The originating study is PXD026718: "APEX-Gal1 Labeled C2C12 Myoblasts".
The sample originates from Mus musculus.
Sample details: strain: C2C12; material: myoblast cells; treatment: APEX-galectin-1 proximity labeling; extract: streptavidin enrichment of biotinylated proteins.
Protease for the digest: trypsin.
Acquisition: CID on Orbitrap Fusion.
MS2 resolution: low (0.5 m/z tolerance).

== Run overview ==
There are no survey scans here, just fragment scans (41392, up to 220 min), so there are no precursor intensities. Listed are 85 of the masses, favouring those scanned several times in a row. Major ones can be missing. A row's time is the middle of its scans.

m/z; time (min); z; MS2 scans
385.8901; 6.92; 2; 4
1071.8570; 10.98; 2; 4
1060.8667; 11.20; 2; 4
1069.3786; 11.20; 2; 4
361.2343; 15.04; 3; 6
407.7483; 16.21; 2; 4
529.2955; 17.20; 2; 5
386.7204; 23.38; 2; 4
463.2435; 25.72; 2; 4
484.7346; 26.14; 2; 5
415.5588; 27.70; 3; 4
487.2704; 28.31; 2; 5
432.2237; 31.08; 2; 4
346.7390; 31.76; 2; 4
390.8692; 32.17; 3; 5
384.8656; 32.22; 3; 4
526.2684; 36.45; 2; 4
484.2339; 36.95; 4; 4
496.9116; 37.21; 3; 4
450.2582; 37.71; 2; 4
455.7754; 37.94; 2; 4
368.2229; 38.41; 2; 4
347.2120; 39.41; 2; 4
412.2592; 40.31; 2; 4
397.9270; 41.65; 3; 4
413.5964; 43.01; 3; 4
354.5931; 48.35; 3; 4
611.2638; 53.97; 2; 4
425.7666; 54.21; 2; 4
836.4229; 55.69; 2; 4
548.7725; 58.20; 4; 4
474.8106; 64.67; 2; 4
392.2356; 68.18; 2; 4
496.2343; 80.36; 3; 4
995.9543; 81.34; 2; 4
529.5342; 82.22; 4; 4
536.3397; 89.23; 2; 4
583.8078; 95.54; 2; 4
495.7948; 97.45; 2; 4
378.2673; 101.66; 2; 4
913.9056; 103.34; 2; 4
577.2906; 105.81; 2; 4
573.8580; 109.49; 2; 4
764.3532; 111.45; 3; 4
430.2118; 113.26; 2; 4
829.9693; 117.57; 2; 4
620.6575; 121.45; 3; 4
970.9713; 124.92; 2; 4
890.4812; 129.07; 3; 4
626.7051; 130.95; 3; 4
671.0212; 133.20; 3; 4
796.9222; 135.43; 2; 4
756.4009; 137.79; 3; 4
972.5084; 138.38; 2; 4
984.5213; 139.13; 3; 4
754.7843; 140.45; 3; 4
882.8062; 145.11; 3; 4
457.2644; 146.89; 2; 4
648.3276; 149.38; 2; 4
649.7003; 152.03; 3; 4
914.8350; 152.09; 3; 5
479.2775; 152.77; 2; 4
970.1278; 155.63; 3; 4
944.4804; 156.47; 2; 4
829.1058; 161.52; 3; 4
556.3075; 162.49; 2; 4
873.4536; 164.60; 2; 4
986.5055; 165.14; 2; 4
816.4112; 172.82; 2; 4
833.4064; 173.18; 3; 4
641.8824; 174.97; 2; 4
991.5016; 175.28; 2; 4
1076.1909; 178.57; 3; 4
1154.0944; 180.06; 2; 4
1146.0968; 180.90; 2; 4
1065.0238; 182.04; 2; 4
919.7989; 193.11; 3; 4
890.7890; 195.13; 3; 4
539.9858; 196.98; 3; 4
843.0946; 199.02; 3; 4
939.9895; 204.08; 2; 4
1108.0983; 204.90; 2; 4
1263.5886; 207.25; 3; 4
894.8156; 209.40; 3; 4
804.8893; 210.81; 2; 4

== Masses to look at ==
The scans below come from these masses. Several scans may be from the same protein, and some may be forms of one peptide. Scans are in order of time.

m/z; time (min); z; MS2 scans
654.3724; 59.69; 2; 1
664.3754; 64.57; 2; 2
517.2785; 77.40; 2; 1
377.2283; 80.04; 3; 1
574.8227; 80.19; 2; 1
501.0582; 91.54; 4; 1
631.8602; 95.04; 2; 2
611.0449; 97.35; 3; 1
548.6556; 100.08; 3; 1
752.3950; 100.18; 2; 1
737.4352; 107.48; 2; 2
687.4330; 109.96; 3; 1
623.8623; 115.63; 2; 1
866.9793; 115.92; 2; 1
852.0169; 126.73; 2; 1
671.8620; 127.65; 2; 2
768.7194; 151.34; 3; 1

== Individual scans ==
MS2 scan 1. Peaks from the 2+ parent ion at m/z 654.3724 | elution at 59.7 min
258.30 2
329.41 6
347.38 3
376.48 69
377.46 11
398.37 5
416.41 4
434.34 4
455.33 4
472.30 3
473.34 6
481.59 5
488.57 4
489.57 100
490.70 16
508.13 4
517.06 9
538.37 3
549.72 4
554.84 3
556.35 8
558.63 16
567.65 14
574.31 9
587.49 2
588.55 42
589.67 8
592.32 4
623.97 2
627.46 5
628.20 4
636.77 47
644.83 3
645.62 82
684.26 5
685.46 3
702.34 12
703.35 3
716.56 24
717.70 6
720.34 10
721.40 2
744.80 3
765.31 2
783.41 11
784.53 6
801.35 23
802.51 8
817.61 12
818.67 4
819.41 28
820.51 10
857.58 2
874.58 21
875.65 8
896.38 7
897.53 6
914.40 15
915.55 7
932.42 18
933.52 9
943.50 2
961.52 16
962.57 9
Fragment annotation: 376.48 -> y1 +K(+229.16), 489.57 -> y2 +L, 588.55 -> y3 +V, 716.56 -> y4 +Q, 817.61 -> y5 +T, 874.58 -> y6 +G, 961.52 -> y7 +S, 517.06 -> y8(2+) +A, 567.65 -> y9(2+) +T, 347.38 -> b4, 434.34 -> b5 +S, 592.32 -> b7 +GT, 720.34 -> b8 +Q, 819.41 -> b9 +V, 932.42 -> b10 +L, 857.58 -> y6-NH3, 258.30 -> b3-H2O, 473.34 -> b6-H2O, 574.31 -> b7-H2O, 702.34 -> b8-H2O, 801.35 -> b9-H2O, 914.40 -> b10-H2O, 645.62 -> p-H2O(2+), 377.46 -> y1+i, 490.70 -> y2+i, 589.67 -> y3+i, 717.70 -> y4+i, 721.40 -> b8+i, 818.67 -> y5+i, 820.51 -> b9+i, 875.65 -> y6+i, 933.52 -> b10+i, 962.57 -> y7+i
Shortlist:
1) SSTASGTQVLK(+229.16) [99%]
From: Integrin alpha-5 (Itga5, P11688)

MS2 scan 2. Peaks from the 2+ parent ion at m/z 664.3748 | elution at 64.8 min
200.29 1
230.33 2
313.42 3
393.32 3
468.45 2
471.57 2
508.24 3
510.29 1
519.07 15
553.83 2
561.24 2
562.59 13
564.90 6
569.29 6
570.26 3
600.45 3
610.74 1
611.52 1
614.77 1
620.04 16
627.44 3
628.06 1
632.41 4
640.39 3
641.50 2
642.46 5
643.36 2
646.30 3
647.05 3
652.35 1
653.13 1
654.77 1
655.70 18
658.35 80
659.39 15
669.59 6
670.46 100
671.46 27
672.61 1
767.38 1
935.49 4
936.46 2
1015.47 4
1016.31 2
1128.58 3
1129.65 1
Fragment annotation: 393.32 -> y4, 561.24 -> y6 +PA, 658.35 -> y7 +P, 1015.47 -> y8 +K(+229.16), 508.24 -> y8(2+), 1128.58 -> y9 +L, 564.90 -> y9(2+), 313.42 -> b3 +AQL, 670.46 -> b4 +K(+229.16), 935.49 -> b7 +PPA, 468.45 -> b7(2+), 519.07 -> b8(2+) +T, 562.59 -> b9(2+) +S, 640.39 -> y7-H2O, 642.46 -> a4, 620.04 -> b10(2+) or y10-H2O(2+), 655.70 -> p-H2O(2+), 659.39 -> y7+i, 671.46 -> b4+i, 936.46 -> b7+i, 1016.31 -> y8+i, 1129.65 -> y9+i
Shortlist:
1) AQLK(+229.16)PPATSDA [99%]
From: Integrin alpha-5 (Itga5, P11688)

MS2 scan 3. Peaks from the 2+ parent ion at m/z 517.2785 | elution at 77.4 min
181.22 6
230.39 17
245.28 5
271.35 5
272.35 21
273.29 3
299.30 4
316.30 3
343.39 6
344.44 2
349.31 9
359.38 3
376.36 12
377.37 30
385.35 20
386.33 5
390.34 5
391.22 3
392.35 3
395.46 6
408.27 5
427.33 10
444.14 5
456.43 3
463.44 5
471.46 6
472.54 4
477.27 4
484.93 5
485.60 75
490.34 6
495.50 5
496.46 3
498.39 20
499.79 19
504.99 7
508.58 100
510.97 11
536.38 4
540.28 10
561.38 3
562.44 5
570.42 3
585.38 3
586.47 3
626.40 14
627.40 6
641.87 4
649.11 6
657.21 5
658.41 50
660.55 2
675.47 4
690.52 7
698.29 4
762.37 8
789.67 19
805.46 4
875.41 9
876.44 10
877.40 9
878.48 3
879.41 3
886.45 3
Fragment annotation: 272.35 -> y2 +PR, 385.35 -> y3 +L, 498.39 -> y4 +I, 626.40 -> y5 +Q, 789.67 -> y6 +Y, 886.45 -> y7 +P, 245.28 -> b2 +M(+15.99)P, 408.27 -> b3 +Y, 536.38 -> b4 +Q, 762.37 -> b6 +IL, 390.34 -> b3-H2O, 508.58 -> p-H2O(2+), 386.33 -> y3+i, 627.40 -> y5+i
Shortlist:
1) M(+15.99)PYQILPR [99%]
From: Integrin alpha-5 (Itga5, P11688)

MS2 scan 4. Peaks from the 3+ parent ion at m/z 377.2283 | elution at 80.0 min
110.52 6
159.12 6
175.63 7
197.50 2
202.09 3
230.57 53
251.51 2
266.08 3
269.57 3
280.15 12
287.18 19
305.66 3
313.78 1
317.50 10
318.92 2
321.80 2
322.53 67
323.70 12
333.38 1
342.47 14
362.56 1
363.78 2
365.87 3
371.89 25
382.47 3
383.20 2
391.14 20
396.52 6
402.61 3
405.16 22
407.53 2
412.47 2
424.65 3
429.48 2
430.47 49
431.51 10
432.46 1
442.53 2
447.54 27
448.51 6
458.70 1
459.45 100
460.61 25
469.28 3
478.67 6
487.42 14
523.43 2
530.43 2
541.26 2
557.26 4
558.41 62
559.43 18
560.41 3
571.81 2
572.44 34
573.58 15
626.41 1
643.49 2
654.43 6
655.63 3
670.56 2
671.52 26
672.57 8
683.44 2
Fragment annotation: 322.53 -> y2 +FR, 459.45 -> y3 +H, 230.57 -> y3(2+), 572.44 -> y4 +L, 317.50 -> b1 +(+229.16)-S, 430.47 -> b2 +L, 558.41 -> b3 +Q, 671.52 -> b4 +L, 405.16 -> b5(2+) +H, 478.67 -> b6(2+) +F, 431.51 -> b2+i, 460.61 -> y3+i, 559.43 -> b3+i, 573.58 -> y4+i, 672.57 -> b4+i
Shortlist:
1) (+229.16)-SLQLHFR [95%]
From: Integrin alpha-5 (Itga5, P11688)

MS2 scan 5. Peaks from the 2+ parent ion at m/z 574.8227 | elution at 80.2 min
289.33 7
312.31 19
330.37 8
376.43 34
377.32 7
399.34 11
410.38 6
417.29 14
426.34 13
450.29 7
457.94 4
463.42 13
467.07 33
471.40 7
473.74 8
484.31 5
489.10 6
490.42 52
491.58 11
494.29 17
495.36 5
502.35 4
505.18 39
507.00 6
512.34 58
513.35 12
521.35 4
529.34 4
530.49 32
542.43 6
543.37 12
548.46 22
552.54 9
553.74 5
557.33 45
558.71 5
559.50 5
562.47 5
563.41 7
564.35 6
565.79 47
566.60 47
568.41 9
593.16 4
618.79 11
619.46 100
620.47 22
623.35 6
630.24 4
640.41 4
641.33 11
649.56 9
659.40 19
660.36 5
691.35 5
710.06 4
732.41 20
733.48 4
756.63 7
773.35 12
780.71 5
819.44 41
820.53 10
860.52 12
Fragment annotation: 376.43 -> y1 +K(+229.16), 490.42 -> y2 +N, 619.46 -> y3 +E, 732.41 -> y4 +I, 819.44 -> y5 +S, 467.07 -> y6(2+) +I, 330.37 -> b3 +DTI, 417.29 -> b4 +S, 530.49 -> b5 +I, 659.40 -> b6 +E, 773.35 -> b7 +N, 312.31 -> b3-H2O, 399.34 -> b4-H2O, 512.34 -> b5-H2O, 641.33 -> b6-H2O, 565.79 -> p-H2O(2+), 377.32 -> y1+i, 491.58 -> y2+i, 513.35 -> b5-H2O+i, 620.47 -> y3+i, 660.36 -> b6+i, 733.48 -> y4+i, 820.53 -> y5+i
Shortlist:
1) DTISIENK(+229.16) [99%]
From: Peptidyl-prolyl cis-trans isomerase FKBP9 (Fkbp9, Q9Z247)

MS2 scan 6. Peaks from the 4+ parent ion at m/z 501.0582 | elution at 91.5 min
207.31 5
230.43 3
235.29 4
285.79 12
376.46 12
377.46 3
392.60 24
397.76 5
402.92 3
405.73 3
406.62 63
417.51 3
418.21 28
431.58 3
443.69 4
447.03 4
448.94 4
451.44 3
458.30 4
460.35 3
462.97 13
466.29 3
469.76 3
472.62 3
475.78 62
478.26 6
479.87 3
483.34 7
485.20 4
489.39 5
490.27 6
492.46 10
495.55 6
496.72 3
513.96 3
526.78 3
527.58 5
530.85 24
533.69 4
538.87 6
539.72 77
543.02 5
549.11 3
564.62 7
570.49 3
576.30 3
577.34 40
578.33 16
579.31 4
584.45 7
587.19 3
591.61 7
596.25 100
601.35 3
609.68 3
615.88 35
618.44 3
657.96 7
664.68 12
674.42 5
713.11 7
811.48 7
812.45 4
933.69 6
Fragment annotation: 376.46 -> y1 +K(+229.16), 418.21 -> y3(2+) +TK(+229.16), 539.72 -> y5(2+) +QD, 596.25 -> y6(2+) +L, 664.68 -> y7(2+) +H, 713.11 -> y8(2+) +P, 478.26 -> b2 +(+229.16)-FT, 577.34 -> b3 +V, 674.42 -> b4 +P, 811.48 -> b5 +H, 406.62 -> b5(2+), 462.97 -> b6(2+) +L, 475.78 -> y8(3+) or y4(2+), 377.46 -> y1+i, 578.33 -> b3+i, 812.45 -> b5+i
Shortlist:
1) (+229.16)-FTVPHLQDTK(+229.16)K(+229.16) [99%]
From: Integrin alpha-5 (Itga5, P11688)

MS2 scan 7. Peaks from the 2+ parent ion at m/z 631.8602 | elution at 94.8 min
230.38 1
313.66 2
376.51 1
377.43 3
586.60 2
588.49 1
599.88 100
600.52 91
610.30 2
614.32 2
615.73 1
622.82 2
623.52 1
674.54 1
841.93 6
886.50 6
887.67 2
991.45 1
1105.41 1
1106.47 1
Fragment annotation: 886.50 -> y7, 377.43 -> b1 +(+229.16)-M(+15.99), 887.67 -> y7+i
Shortlist:
1) (+229.16)-M(+15.99)PYQILPR [90%]
From: Integrin alpha-5 (Itga5, P11688)

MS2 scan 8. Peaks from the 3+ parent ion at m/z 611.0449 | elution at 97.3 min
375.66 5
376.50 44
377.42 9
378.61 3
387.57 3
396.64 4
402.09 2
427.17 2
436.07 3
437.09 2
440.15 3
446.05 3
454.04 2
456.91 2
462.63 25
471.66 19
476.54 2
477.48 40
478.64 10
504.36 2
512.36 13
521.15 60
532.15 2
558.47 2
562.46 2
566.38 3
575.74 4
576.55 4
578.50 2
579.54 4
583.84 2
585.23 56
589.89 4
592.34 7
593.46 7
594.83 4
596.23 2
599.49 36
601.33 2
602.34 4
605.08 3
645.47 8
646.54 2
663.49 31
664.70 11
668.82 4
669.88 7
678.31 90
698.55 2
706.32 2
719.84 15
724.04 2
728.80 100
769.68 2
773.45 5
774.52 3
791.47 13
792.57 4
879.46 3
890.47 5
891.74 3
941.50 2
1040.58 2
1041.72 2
Fragment annotation: 376.50 -> y1 +K(+229.16), 477.48 -> y2 +T, 663.49 -> y3 +W, 791.47 -> y4 +Q, 890.47 -> y5 +V, 599.49 -> b3 +K(+229.16)LQ, 769.68 -> b5 +VA, 436.07 -> b6(2+) +T, 521.15 -> b8(2+) +AV, 585.23 -> b9(2+) +Q, 678.31 -> b10(2+) +W, 728.80 -> b11(2+) +T, 645.47 -> y3-H2O, 462.63 -> b7-H2O(2+), 471.66 -> b7(2+) or b2, 719.84 -> b11-H2O(2+) or b11-NH3(2+), 377.42 -> y1+i, 478.64 -> y2+i, 792.57 -> y4+i
Shortlist:
1) K(+229.16)LQVATAVQWTK(+229.16) [95%]
From: Integrin alpha-5 (Itga5, P11688)

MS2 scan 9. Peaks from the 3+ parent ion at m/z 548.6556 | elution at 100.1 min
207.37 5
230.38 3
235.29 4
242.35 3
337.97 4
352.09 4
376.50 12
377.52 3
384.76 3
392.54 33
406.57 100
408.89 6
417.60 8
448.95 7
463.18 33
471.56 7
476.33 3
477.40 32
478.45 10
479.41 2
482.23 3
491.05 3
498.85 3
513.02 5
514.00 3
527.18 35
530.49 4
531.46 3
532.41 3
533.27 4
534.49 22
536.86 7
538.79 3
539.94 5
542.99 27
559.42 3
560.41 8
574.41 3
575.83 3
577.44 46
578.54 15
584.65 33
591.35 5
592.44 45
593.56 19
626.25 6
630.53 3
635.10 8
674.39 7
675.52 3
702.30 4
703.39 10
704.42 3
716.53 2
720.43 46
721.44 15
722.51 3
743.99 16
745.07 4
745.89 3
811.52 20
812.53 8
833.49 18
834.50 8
Relative to scan 6, the neutral mass is about 357.26 Da lighter. Shared peaks include that scan's b3, b4, b5, b5(2+), b6(2+) and y1. Moved by the same mass, divided by the ion's charge: scan 6's y8(2+) to 534.49 (y7(2+) here).
Fragment annotation: 376.50 -> y1 +K(+229.16), 477.40 -> y2 +T, 592.44 -> y3 +D, 720.43 -> y4 +Q, 833.49 -> y5 +L, 534.49 -> y7(2+) +PH, 577.44 -> b3 +(+229.16)-FTV, 674.39 -> b4 +P, 811.52 -> b5 +H, 406.57 -> b5(2+), 463.18 -> b6(2+) +L, 527.18 -> b7(2+) +Q, 584.65 -> b8(2+) +D, 574.41 -> y3-H2O, 703.39 -> y4-NH3, 559.42 -> b3-H2O, 542.99 -> p-H2O(3+), 377.52 -> y1+i, 578.54 -> b3+i, 593.56 -> y3+i, 675.52 -> b4+i, 704.42 -> y4-NH3+i, 721.44 -> y4+i, 812.53 -> b5+i, 834.50 -> y5+i
Shortlist:
1) (+229.16)-FTVPHLQDTK(+229.16) [99%]
From: Integrin alpha-5 (Itga5, P11688)

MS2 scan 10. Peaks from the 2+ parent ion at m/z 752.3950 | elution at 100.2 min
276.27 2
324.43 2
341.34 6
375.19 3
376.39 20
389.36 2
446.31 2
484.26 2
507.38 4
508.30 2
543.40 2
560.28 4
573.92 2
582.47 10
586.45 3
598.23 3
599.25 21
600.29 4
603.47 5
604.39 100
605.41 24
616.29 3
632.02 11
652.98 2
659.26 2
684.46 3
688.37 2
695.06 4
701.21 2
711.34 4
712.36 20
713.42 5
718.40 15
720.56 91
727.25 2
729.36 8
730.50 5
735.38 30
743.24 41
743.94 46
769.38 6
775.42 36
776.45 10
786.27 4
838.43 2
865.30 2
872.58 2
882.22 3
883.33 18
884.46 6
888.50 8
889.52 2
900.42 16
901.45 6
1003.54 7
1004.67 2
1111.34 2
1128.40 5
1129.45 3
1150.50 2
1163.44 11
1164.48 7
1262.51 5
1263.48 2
Fragment annotation: 376.39 -> y1 +K(+229.16), 507.38 -> y2 +M, 604.39 -> y3 +P, 718.40 -> y4 +N, 775.42 -> y5 +G, 888.50 -> y6 +L, 1003.54 -> y7 +D, 1163.44 -> y8 +C(+57.02), 582.47 -> y8(2+), 632.02 -> y9(2+) +V, 341.34 -> b3 +QLV, 616.29 -> b5 +C(+57.02)D, 729.36 -> b6 +L, 786.27 -> b7 +G, 900.42 -> b8 +N, 1128.40 -> b10 +PM, 586.45 -> y3-H2O, 484.26 -> b4-NH3, 598.23 -> b5-H2O, 599.25 -> b5-NH3, 711.34 -> b6-H2O, 712.36 -> b6-NH3, 769.38 -> b7-NH3, 883.33 -> b8-NH3, 743.24 -> p-H2O(2+), 600.29 -> b5-NH3+i, 605.41 -> y3+i, 713.42 -> b6-NH3+i, 776.45 -> y5+i, 884.46 -> b8-NH3+i, 889.52 -> y6+i, 901.45 -> b8+i, 1004.67 -> y7+i, 1129.45 -> b10+i, 1164.48 -> y8+i
Shortlist:
1) QLVC(+57.02)DLGNPMK(+229.16) [99%]
From: Integrin alpha-5 (Itga5, P11688)

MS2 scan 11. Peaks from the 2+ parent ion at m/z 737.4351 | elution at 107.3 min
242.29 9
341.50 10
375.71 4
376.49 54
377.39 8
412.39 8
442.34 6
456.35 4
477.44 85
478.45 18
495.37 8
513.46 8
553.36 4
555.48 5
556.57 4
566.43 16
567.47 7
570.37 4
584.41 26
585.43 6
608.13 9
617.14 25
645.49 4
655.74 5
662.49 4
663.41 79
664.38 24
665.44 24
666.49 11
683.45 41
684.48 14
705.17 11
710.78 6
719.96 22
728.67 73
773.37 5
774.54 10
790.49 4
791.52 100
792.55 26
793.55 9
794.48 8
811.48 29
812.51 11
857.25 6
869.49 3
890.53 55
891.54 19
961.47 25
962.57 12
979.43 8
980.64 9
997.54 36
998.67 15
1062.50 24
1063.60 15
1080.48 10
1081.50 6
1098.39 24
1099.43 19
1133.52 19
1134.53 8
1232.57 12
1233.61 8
Relative to scan 8, this peptide measures about 357.26 Da lighter. Recurring here: scan 8's y1, y2, y3, y4 and y5. Moved by the same mass: that scan's b3 to 242.29 (b2 here), b5 to 412.39 (b4 here).
Fragment annotation: 376.49 -> y1 +K(+229.16), 477.44 -> y2 +T, 663.41 -> y3 +W, 791.52 -> y4 +Q, 890.53 -> y5 +V, 961.47 -> y6 +A, 1062.50 -> y7 +T, 1133.52 -> y8 +A, 1232.57 -> y9 +V, 617.14 -> y9(2+), 242.29 -> b2 +LQ, 412.39 -> b4 +VA, 513.46 -> b5 +T, 584.41 -> b6 +A, 683.45 -> b7 +V, 811.48 -> b8 +Q, 997.54 -> b9 +W, 1098.39 -> b10 +T, 645.49 -> y3-H2O, 773.37 -> y4-H2O, 774.54 -> y4-NH3, 495.37 -> b5-H2O, 566.43 -> b6-H2O, 979.43 -> b9-H2O, 980.64 -> b9-NH3, 1080.48 -> b10-H2O, 728.67 -> p-H2O(2+), 377.39 -> y1+i, 478.45 -> y2+i, 567.47 -> b6-H2O+i, 585.43 -> b6+i, 664.38 -> y3+i, 684.48 -> b7+i, 792.55 -> y4+i, 812.51 -> b8+i, 891.54 -> y5+i, 962.57 -> y6+i, 998.67 -> b9+i, 1063.60 -> y7+i, 1099.43 -> b10+i, 1134.53 -> y8+i, 1233.61 -> y9+i
Shortlist:
1) LQVATAVQWTK(+229.16) [99%]
From: Integrin alpha-5 (Itga5, P11688)

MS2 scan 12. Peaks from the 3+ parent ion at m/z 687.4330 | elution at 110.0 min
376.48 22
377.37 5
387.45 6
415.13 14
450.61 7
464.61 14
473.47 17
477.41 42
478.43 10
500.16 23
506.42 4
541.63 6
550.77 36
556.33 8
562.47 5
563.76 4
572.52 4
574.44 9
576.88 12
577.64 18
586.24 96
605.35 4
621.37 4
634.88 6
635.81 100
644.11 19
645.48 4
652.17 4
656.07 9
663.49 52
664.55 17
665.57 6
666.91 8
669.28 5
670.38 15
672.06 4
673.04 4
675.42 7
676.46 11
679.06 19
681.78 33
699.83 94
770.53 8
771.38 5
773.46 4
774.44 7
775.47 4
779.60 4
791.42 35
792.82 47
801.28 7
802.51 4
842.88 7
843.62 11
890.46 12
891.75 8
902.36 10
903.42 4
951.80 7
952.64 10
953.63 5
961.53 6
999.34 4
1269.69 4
Against scan 8, this peptide measures about 229.16 Da heavier. The peaks in common include that scan's y1, y2, y3, y4 and y5. Shifted by that mass, divided by the ion's charge: scan 8's b6(2+) to 550.77, b8(2+) to 635.81, b9(2+) to 699.83, b10(2+) to 792.82.
Fragment annotation: 376.48 -> y1 +K(+229.16), 477.41 -> y2 +T, 663.49 -> y3 +W, 791.42 -> y4 +Q, 890.46 -> y5 +V, 961.53 -> y6 +A, 415.13 -> b3(2+) +(+229.16)-K(+229.16)LQ, 464.61 -> b4(2+) +V, 500.16 -> b5(2+) +A, 550.77 -> b6(2+) +T, 586.24 -> b7(2+) +A, 635.81 -> b8(2+) +V, 699.83 -> b9(2+) +Q, 792.82 -> b10(2+) +W, 645.48 -> y3-H2O, 773.46 -> y4-H2O, 774.44 -> y4-NH3, 576.88 -> b7-H2O(2+), 681.78 -> p-H2O(3+), 377.37 -> y1+i, 478.43 -> y2+i, 664.55 -> y3+i, 775.47 -> y4-NH3+i
Shortlist:
1) (+229.16)-K(+229.16)LQVATAVQWTK(+229.16) [99%]
From: Integrin alpha-5 (Itga5, P11688)

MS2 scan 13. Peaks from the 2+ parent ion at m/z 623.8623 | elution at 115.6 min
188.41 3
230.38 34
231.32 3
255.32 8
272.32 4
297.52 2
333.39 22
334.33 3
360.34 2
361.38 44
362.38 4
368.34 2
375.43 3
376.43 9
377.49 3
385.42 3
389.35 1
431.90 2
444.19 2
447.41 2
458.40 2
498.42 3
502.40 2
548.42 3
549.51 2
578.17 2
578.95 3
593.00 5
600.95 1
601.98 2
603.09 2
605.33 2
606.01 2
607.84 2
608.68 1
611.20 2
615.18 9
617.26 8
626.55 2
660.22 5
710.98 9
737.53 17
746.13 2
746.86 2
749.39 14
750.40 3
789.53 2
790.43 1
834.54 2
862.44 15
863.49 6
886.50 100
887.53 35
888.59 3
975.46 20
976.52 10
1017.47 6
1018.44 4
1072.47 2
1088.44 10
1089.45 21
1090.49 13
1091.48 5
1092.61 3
Compared with scan 3, this peptide measures about 213.17 Da heavier. Shared peaks include scan 3's y2, y3, y4, y5 and y7. Shifted by that mass: that scan's b4 to 749.39, b6 to 975.46.
Fragment annotation: 272.32 -> y2 +PR, 385.42 -> y3 +L, 498.42 -> y4 +I, 626.55 -> y5 +Q, 886.50 -> y7 +PY, 361.38 -> b1 +(+229.16)-M, 749.39 -> b4 +PYQ, 862.44 -> b5 +I, 975.46 -> b6 +L, 333.39 -> a1, 615.18 -> p-H2O(2+), 362.38 -> b1+i, 750.40 -> b4+i, 863.49 -> b5+i, 887.53 -> y7+i, 976.52 -> b6+i
Shortlist:
1) (+229.16)-MPYQILPR [99%]
From: Integrin alpha-5 (Itga5, P11688)

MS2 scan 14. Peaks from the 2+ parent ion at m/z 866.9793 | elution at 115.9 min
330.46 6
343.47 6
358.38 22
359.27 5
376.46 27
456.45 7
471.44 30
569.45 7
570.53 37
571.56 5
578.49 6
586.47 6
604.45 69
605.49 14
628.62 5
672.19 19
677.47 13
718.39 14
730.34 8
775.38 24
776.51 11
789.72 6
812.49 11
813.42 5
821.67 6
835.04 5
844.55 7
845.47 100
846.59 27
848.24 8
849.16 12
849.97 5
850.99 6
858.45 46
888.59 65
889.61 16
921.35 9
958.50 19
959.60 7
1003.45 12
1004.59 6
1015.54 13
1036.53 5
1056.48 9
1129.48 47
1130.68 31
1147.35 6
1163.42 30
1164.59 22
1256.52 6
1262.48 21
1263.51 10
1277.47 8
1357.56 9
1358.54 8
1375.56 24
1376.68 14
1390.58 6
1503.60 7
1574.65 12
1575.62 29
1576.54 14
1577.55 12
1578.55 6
Compared with scan 10, this peptide measures about 229.17 Da heavier. Recurring here: that scan's y1, y3, y4, y5, y6, y7 and y8. Moved by the same mass: scan 10's b3 to 570.53, b5 to 845.47, b6 to 958.50, b7 to 1015.54, b8 to 1129.48.
Fragment annotation: 376.46 -> y1 +K(+229.16), 604.45 -> y3 +PM, 718.39 -> y4 +N, 775.38 -> y5 +G, 888.59 -> y6 +L, 1003.45 -> y7 +D, 1163.42 -> y8 +C(+57.02), 1262.48 -> y9 +V, 1375.56 -> y10 +L, 358.38 -> b1 +(+229.16)-Q, 471.44 -> b2 +L, 570.53 -> b3 +V, 730.34 -> b4 +C(+57.02), 845.47 -> b5 +D, 958.50 -> b6 +L, 1015.54 -> b7 +G, 1129.48 -> b8 +N, 1357.56 -> b10 +PM, 586.47 -> y3-H2O, 858.45 -> p-H2O(2+), 571.56 -> b3+i, 605.49 -> y3+i, 776.51 -> y5+i, 846.59 -> b5+i, 889.61 -> y6+i, 959.60 -> b6+i, 1004.59 -> y7+i, 1130.68 -> b8+i, 1164.59 -> y8+i, 1263.51 -> y9+i, 1358.54 -> b10+i, 1376.68 -> y10+i
Shortlist:
1) (+229.16)-QLVC(+57.02)DLGNPMK(+229.16) [99%]
From: Integrin alpha-5 (Itga5, P11688)

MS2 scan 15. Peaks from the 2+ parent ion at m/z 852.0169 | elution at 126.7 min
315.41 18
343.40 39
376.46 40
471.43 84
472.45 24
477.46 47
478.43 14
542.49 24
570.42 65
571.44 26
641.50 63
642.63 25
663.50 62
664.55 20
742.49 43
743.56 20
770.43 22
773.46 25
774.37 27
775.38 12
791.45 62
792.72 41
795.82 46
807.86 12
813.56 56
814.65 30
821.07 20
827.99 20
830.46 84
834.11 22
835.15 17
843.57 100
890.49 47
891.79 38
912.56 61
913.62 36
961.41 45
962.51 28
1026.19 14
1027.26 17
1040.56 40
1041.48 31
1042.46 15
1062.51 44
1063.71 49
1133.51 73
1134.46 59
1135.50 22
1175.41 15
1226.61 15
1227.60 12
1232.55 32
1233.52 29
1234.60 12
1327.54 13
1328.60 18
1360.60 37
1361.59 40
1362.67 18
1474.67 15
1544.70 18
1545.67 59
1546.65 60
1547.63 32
Relative to scan 11, the neutral mass is about 229.16 Da heavier. The peaks in common include that scan's y2, y3, y4, y5, y6, y7, y8 and y9. Shifted by that mass: that scan's b2 to 471.43, b4 to 641.50, b5 to 742.49, b6 to 813.56, b7 to 912.56.
Fragment annotation: 376.46 -> y1 +K(+229.16), 477.46 -> y2 +T, 663.50 -> y3 +W, 791.45 -> y4 +Q, 890.49 -> y5 +V, 961.41 -> y6 +A, 1062.51 -> y7 +T, 1133.51 -> y8 +A, 1232.55 -> y9 +V, 1360.60 -> y10 +Q, 343.40 -> b1 +(+229.16)-L, 471.43 -> b2 +Q, 570.42 -> b3 +V, 641.50 -> b4 +A, 742.49 -> b5 +T, 813.56 -> b6 +A, 912.56 -> b7 +V, 1040.56 -> b8 +Q, 1226.61 -> b9 +W, 1327.54 -> b10 +T, 773.46 -> y4-H2O, 774.37 -> y4-NH3, 315.41 -> a1, 542.49 -> a3, 472.45 -> b2+i, 478.43 -> y2+i, 571.44 -> b3+i, 642.63 -> b4+i, 664.55 -> y3+i, 743.56 -> b5+i, 775.38 -> y4-NH3+i, 814.65 -> b6+i, 913.62 -> b7+i, 962.51 -> y6+i, 1041.48 -> b8+i, 1134.46 -> y8+i, 1227.60 -> b9+i, 1233.52 -> y9+i
Shortlist:
1) (+229.16)-LQVATAVQWTK(+229.16) [99%]
From: Integrin alpha-5 (Itga5, P11688)

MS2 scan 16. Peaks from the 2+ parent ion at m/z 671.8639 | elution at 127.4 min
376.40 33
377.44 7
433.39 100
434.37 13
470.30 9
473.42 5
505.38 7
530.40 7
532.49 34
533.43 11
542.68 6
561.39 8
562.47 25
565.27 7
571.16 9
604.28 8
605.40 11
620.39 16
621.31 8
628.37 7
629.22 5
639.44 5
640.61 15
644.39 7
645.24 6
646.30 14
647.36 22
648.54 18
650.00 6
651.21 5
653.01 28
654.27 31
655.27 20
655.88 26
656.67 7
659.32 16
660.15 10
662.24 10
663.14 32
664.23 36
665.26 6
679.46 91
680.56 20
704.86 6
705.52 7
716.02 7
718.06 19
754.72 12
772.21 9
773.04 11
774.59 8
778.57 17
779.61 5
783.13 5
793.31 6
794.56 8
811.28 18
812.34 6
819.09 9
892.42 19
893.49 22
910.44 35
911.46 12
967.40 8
Fragment annotation: 376.40 -> y1 +K(+229.16), 433.39 -> y2 +G, 532.49 -> y3 +V, 679.46 -> y4 +F, 778.57 -> y5 +V, 565.27 -> b5, 664.23 -> b6 +V, 811.28 -> b7 +F, 910.44 -> b8 +V, 967.40 -> b9 +G, 646.30 -> b6-H2O, 647.36 -> b6-NH3, 793.31 -> b7-H2O, 893.49 -> b8-NH3, 892.42 -> y6 or b8-H2O, 663.14 -> p-H2O(2+), 377.44 -> y1+i, 434.37 -> y2+i, 533.43 -> y3+i, 665.26 -> b6+i, 680.56 -> y4+i, 779.61 -> y5+i, 812.34 -> b7+i, 911.46 -> b8+i
Shortlist:
1) DSTFNVFVGK(+229.16) [99%]
From: Peptidyl-prolyl cis-trans isomerase FKBP9 (Fkbp9, Q9Z247)

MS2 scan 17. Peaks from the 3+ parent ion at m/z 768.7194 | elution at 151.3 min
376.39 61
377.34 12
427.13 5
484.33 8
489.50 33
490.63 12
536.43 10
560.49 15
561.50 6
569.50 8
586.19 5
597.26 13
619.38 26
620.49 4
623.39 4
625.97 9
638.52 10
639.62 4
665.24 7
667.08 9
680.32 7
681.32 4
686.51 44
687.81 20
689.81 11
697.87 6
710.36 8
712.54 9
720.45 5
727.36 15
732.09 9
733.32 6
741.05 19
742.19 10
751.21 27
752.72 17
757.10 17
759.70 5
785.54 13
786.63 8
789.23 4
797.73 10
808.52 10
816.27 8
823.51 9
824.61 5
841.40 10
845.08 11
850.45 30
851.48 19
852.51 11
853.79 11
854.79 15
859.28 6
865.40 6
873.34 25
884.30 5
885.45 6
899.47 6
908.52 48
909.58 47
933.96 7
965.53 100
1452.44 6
Fragment annotation: 376.39 -> y1 +K(+229.16), 489.50 -> y2 +L, 560.49 -> y3 +A, 427.13 -> y5(2+) +YE, 720.45 -> y10(2+), 665.24 -> b5, 865.40 -> b7 +SL, 808.52 -> b13(2+), 873.34 -> b14(2+) +E, 908.52 -> b15(2+) +A, 899.47 -> b15-H2O(2+), 377.34 -> y1+i, 490.63 -> y2+i, 561.50 -> y3+i
Shortlist:
1) EYQPFSLQC(+57.02)EAVYEALK(+229.16) [99%]
From: Integrin alpha-5 (Itga5, P11688)

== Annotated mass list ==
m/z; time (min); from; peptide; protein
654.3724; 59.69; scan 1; SSTASGTQVLK(+229.16); Itga5
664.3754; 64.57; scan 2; AQLK(+229.16)PPATSDA; Itga5
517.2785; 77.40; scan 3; M(+15.99)PYQILPR; Itga5
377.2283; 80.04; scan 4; (+229.16)-SLQLHFR; Itga5
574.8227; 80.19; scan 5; DTISIENK(+229.16); Fkbp9
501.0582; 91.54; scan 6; (+229.16)-FTVPHLQDTK(+229.16)K(+229.16); Itga5
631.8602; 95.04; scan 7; (+229.16)-M(+15.99)PYQILPR; Itga5
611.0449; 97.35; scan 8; K(+229.16)LQVATAVQWTK(+229.16); Itga5
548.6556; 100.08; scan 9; (+229.16)-FTVPHLQDTK(+229.16); Itga5
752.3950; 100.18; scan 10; QLVC(+57.02)DLGNPMK(+229.16); Itga5
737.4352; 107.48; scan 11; LQVATAVQWTK(+229.16); Itga5
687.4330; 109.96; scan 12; (+229.16)-K(+229.16)LQVATAVQWTK(+229.16); Itga5
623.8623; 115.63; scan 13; (+229.16)-MPYQILPR; Itga5
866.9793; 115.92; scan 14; (+229.16)-QLVC(+57.02)DLGNPMK(+229.16); Itga5
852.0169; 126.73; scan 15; (+229.16)-LQVATAVQWTK(+229.16); Itga5
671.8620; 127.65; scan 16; DSTFNVFVGK(+229.16); Fkbp9
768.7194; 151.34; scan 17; EYQPFSLQC(+57.02)EAVYEALK(+229.16); Itga5

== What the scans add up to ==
- Scans 1, 2, 3, 4, 6, 7, 8, 9, 10, 11, 12, 13, 14, 15 and 17: 10 peptides of Integrin alpha-5 (Itga5, P11688). These scans cover residues 731-741, 752-762, 904-914, 937-943, 953-977, 983-994 and 1043-1053 of its 1053 residues.
- Scans 5 and 16: 2 peptides of Peptidyl-prolyl cis-trans isomerase FKBP9 (Fkbp9, Q9Z247). These scans cover residues 78-87 and 258-265 of its 570 residues.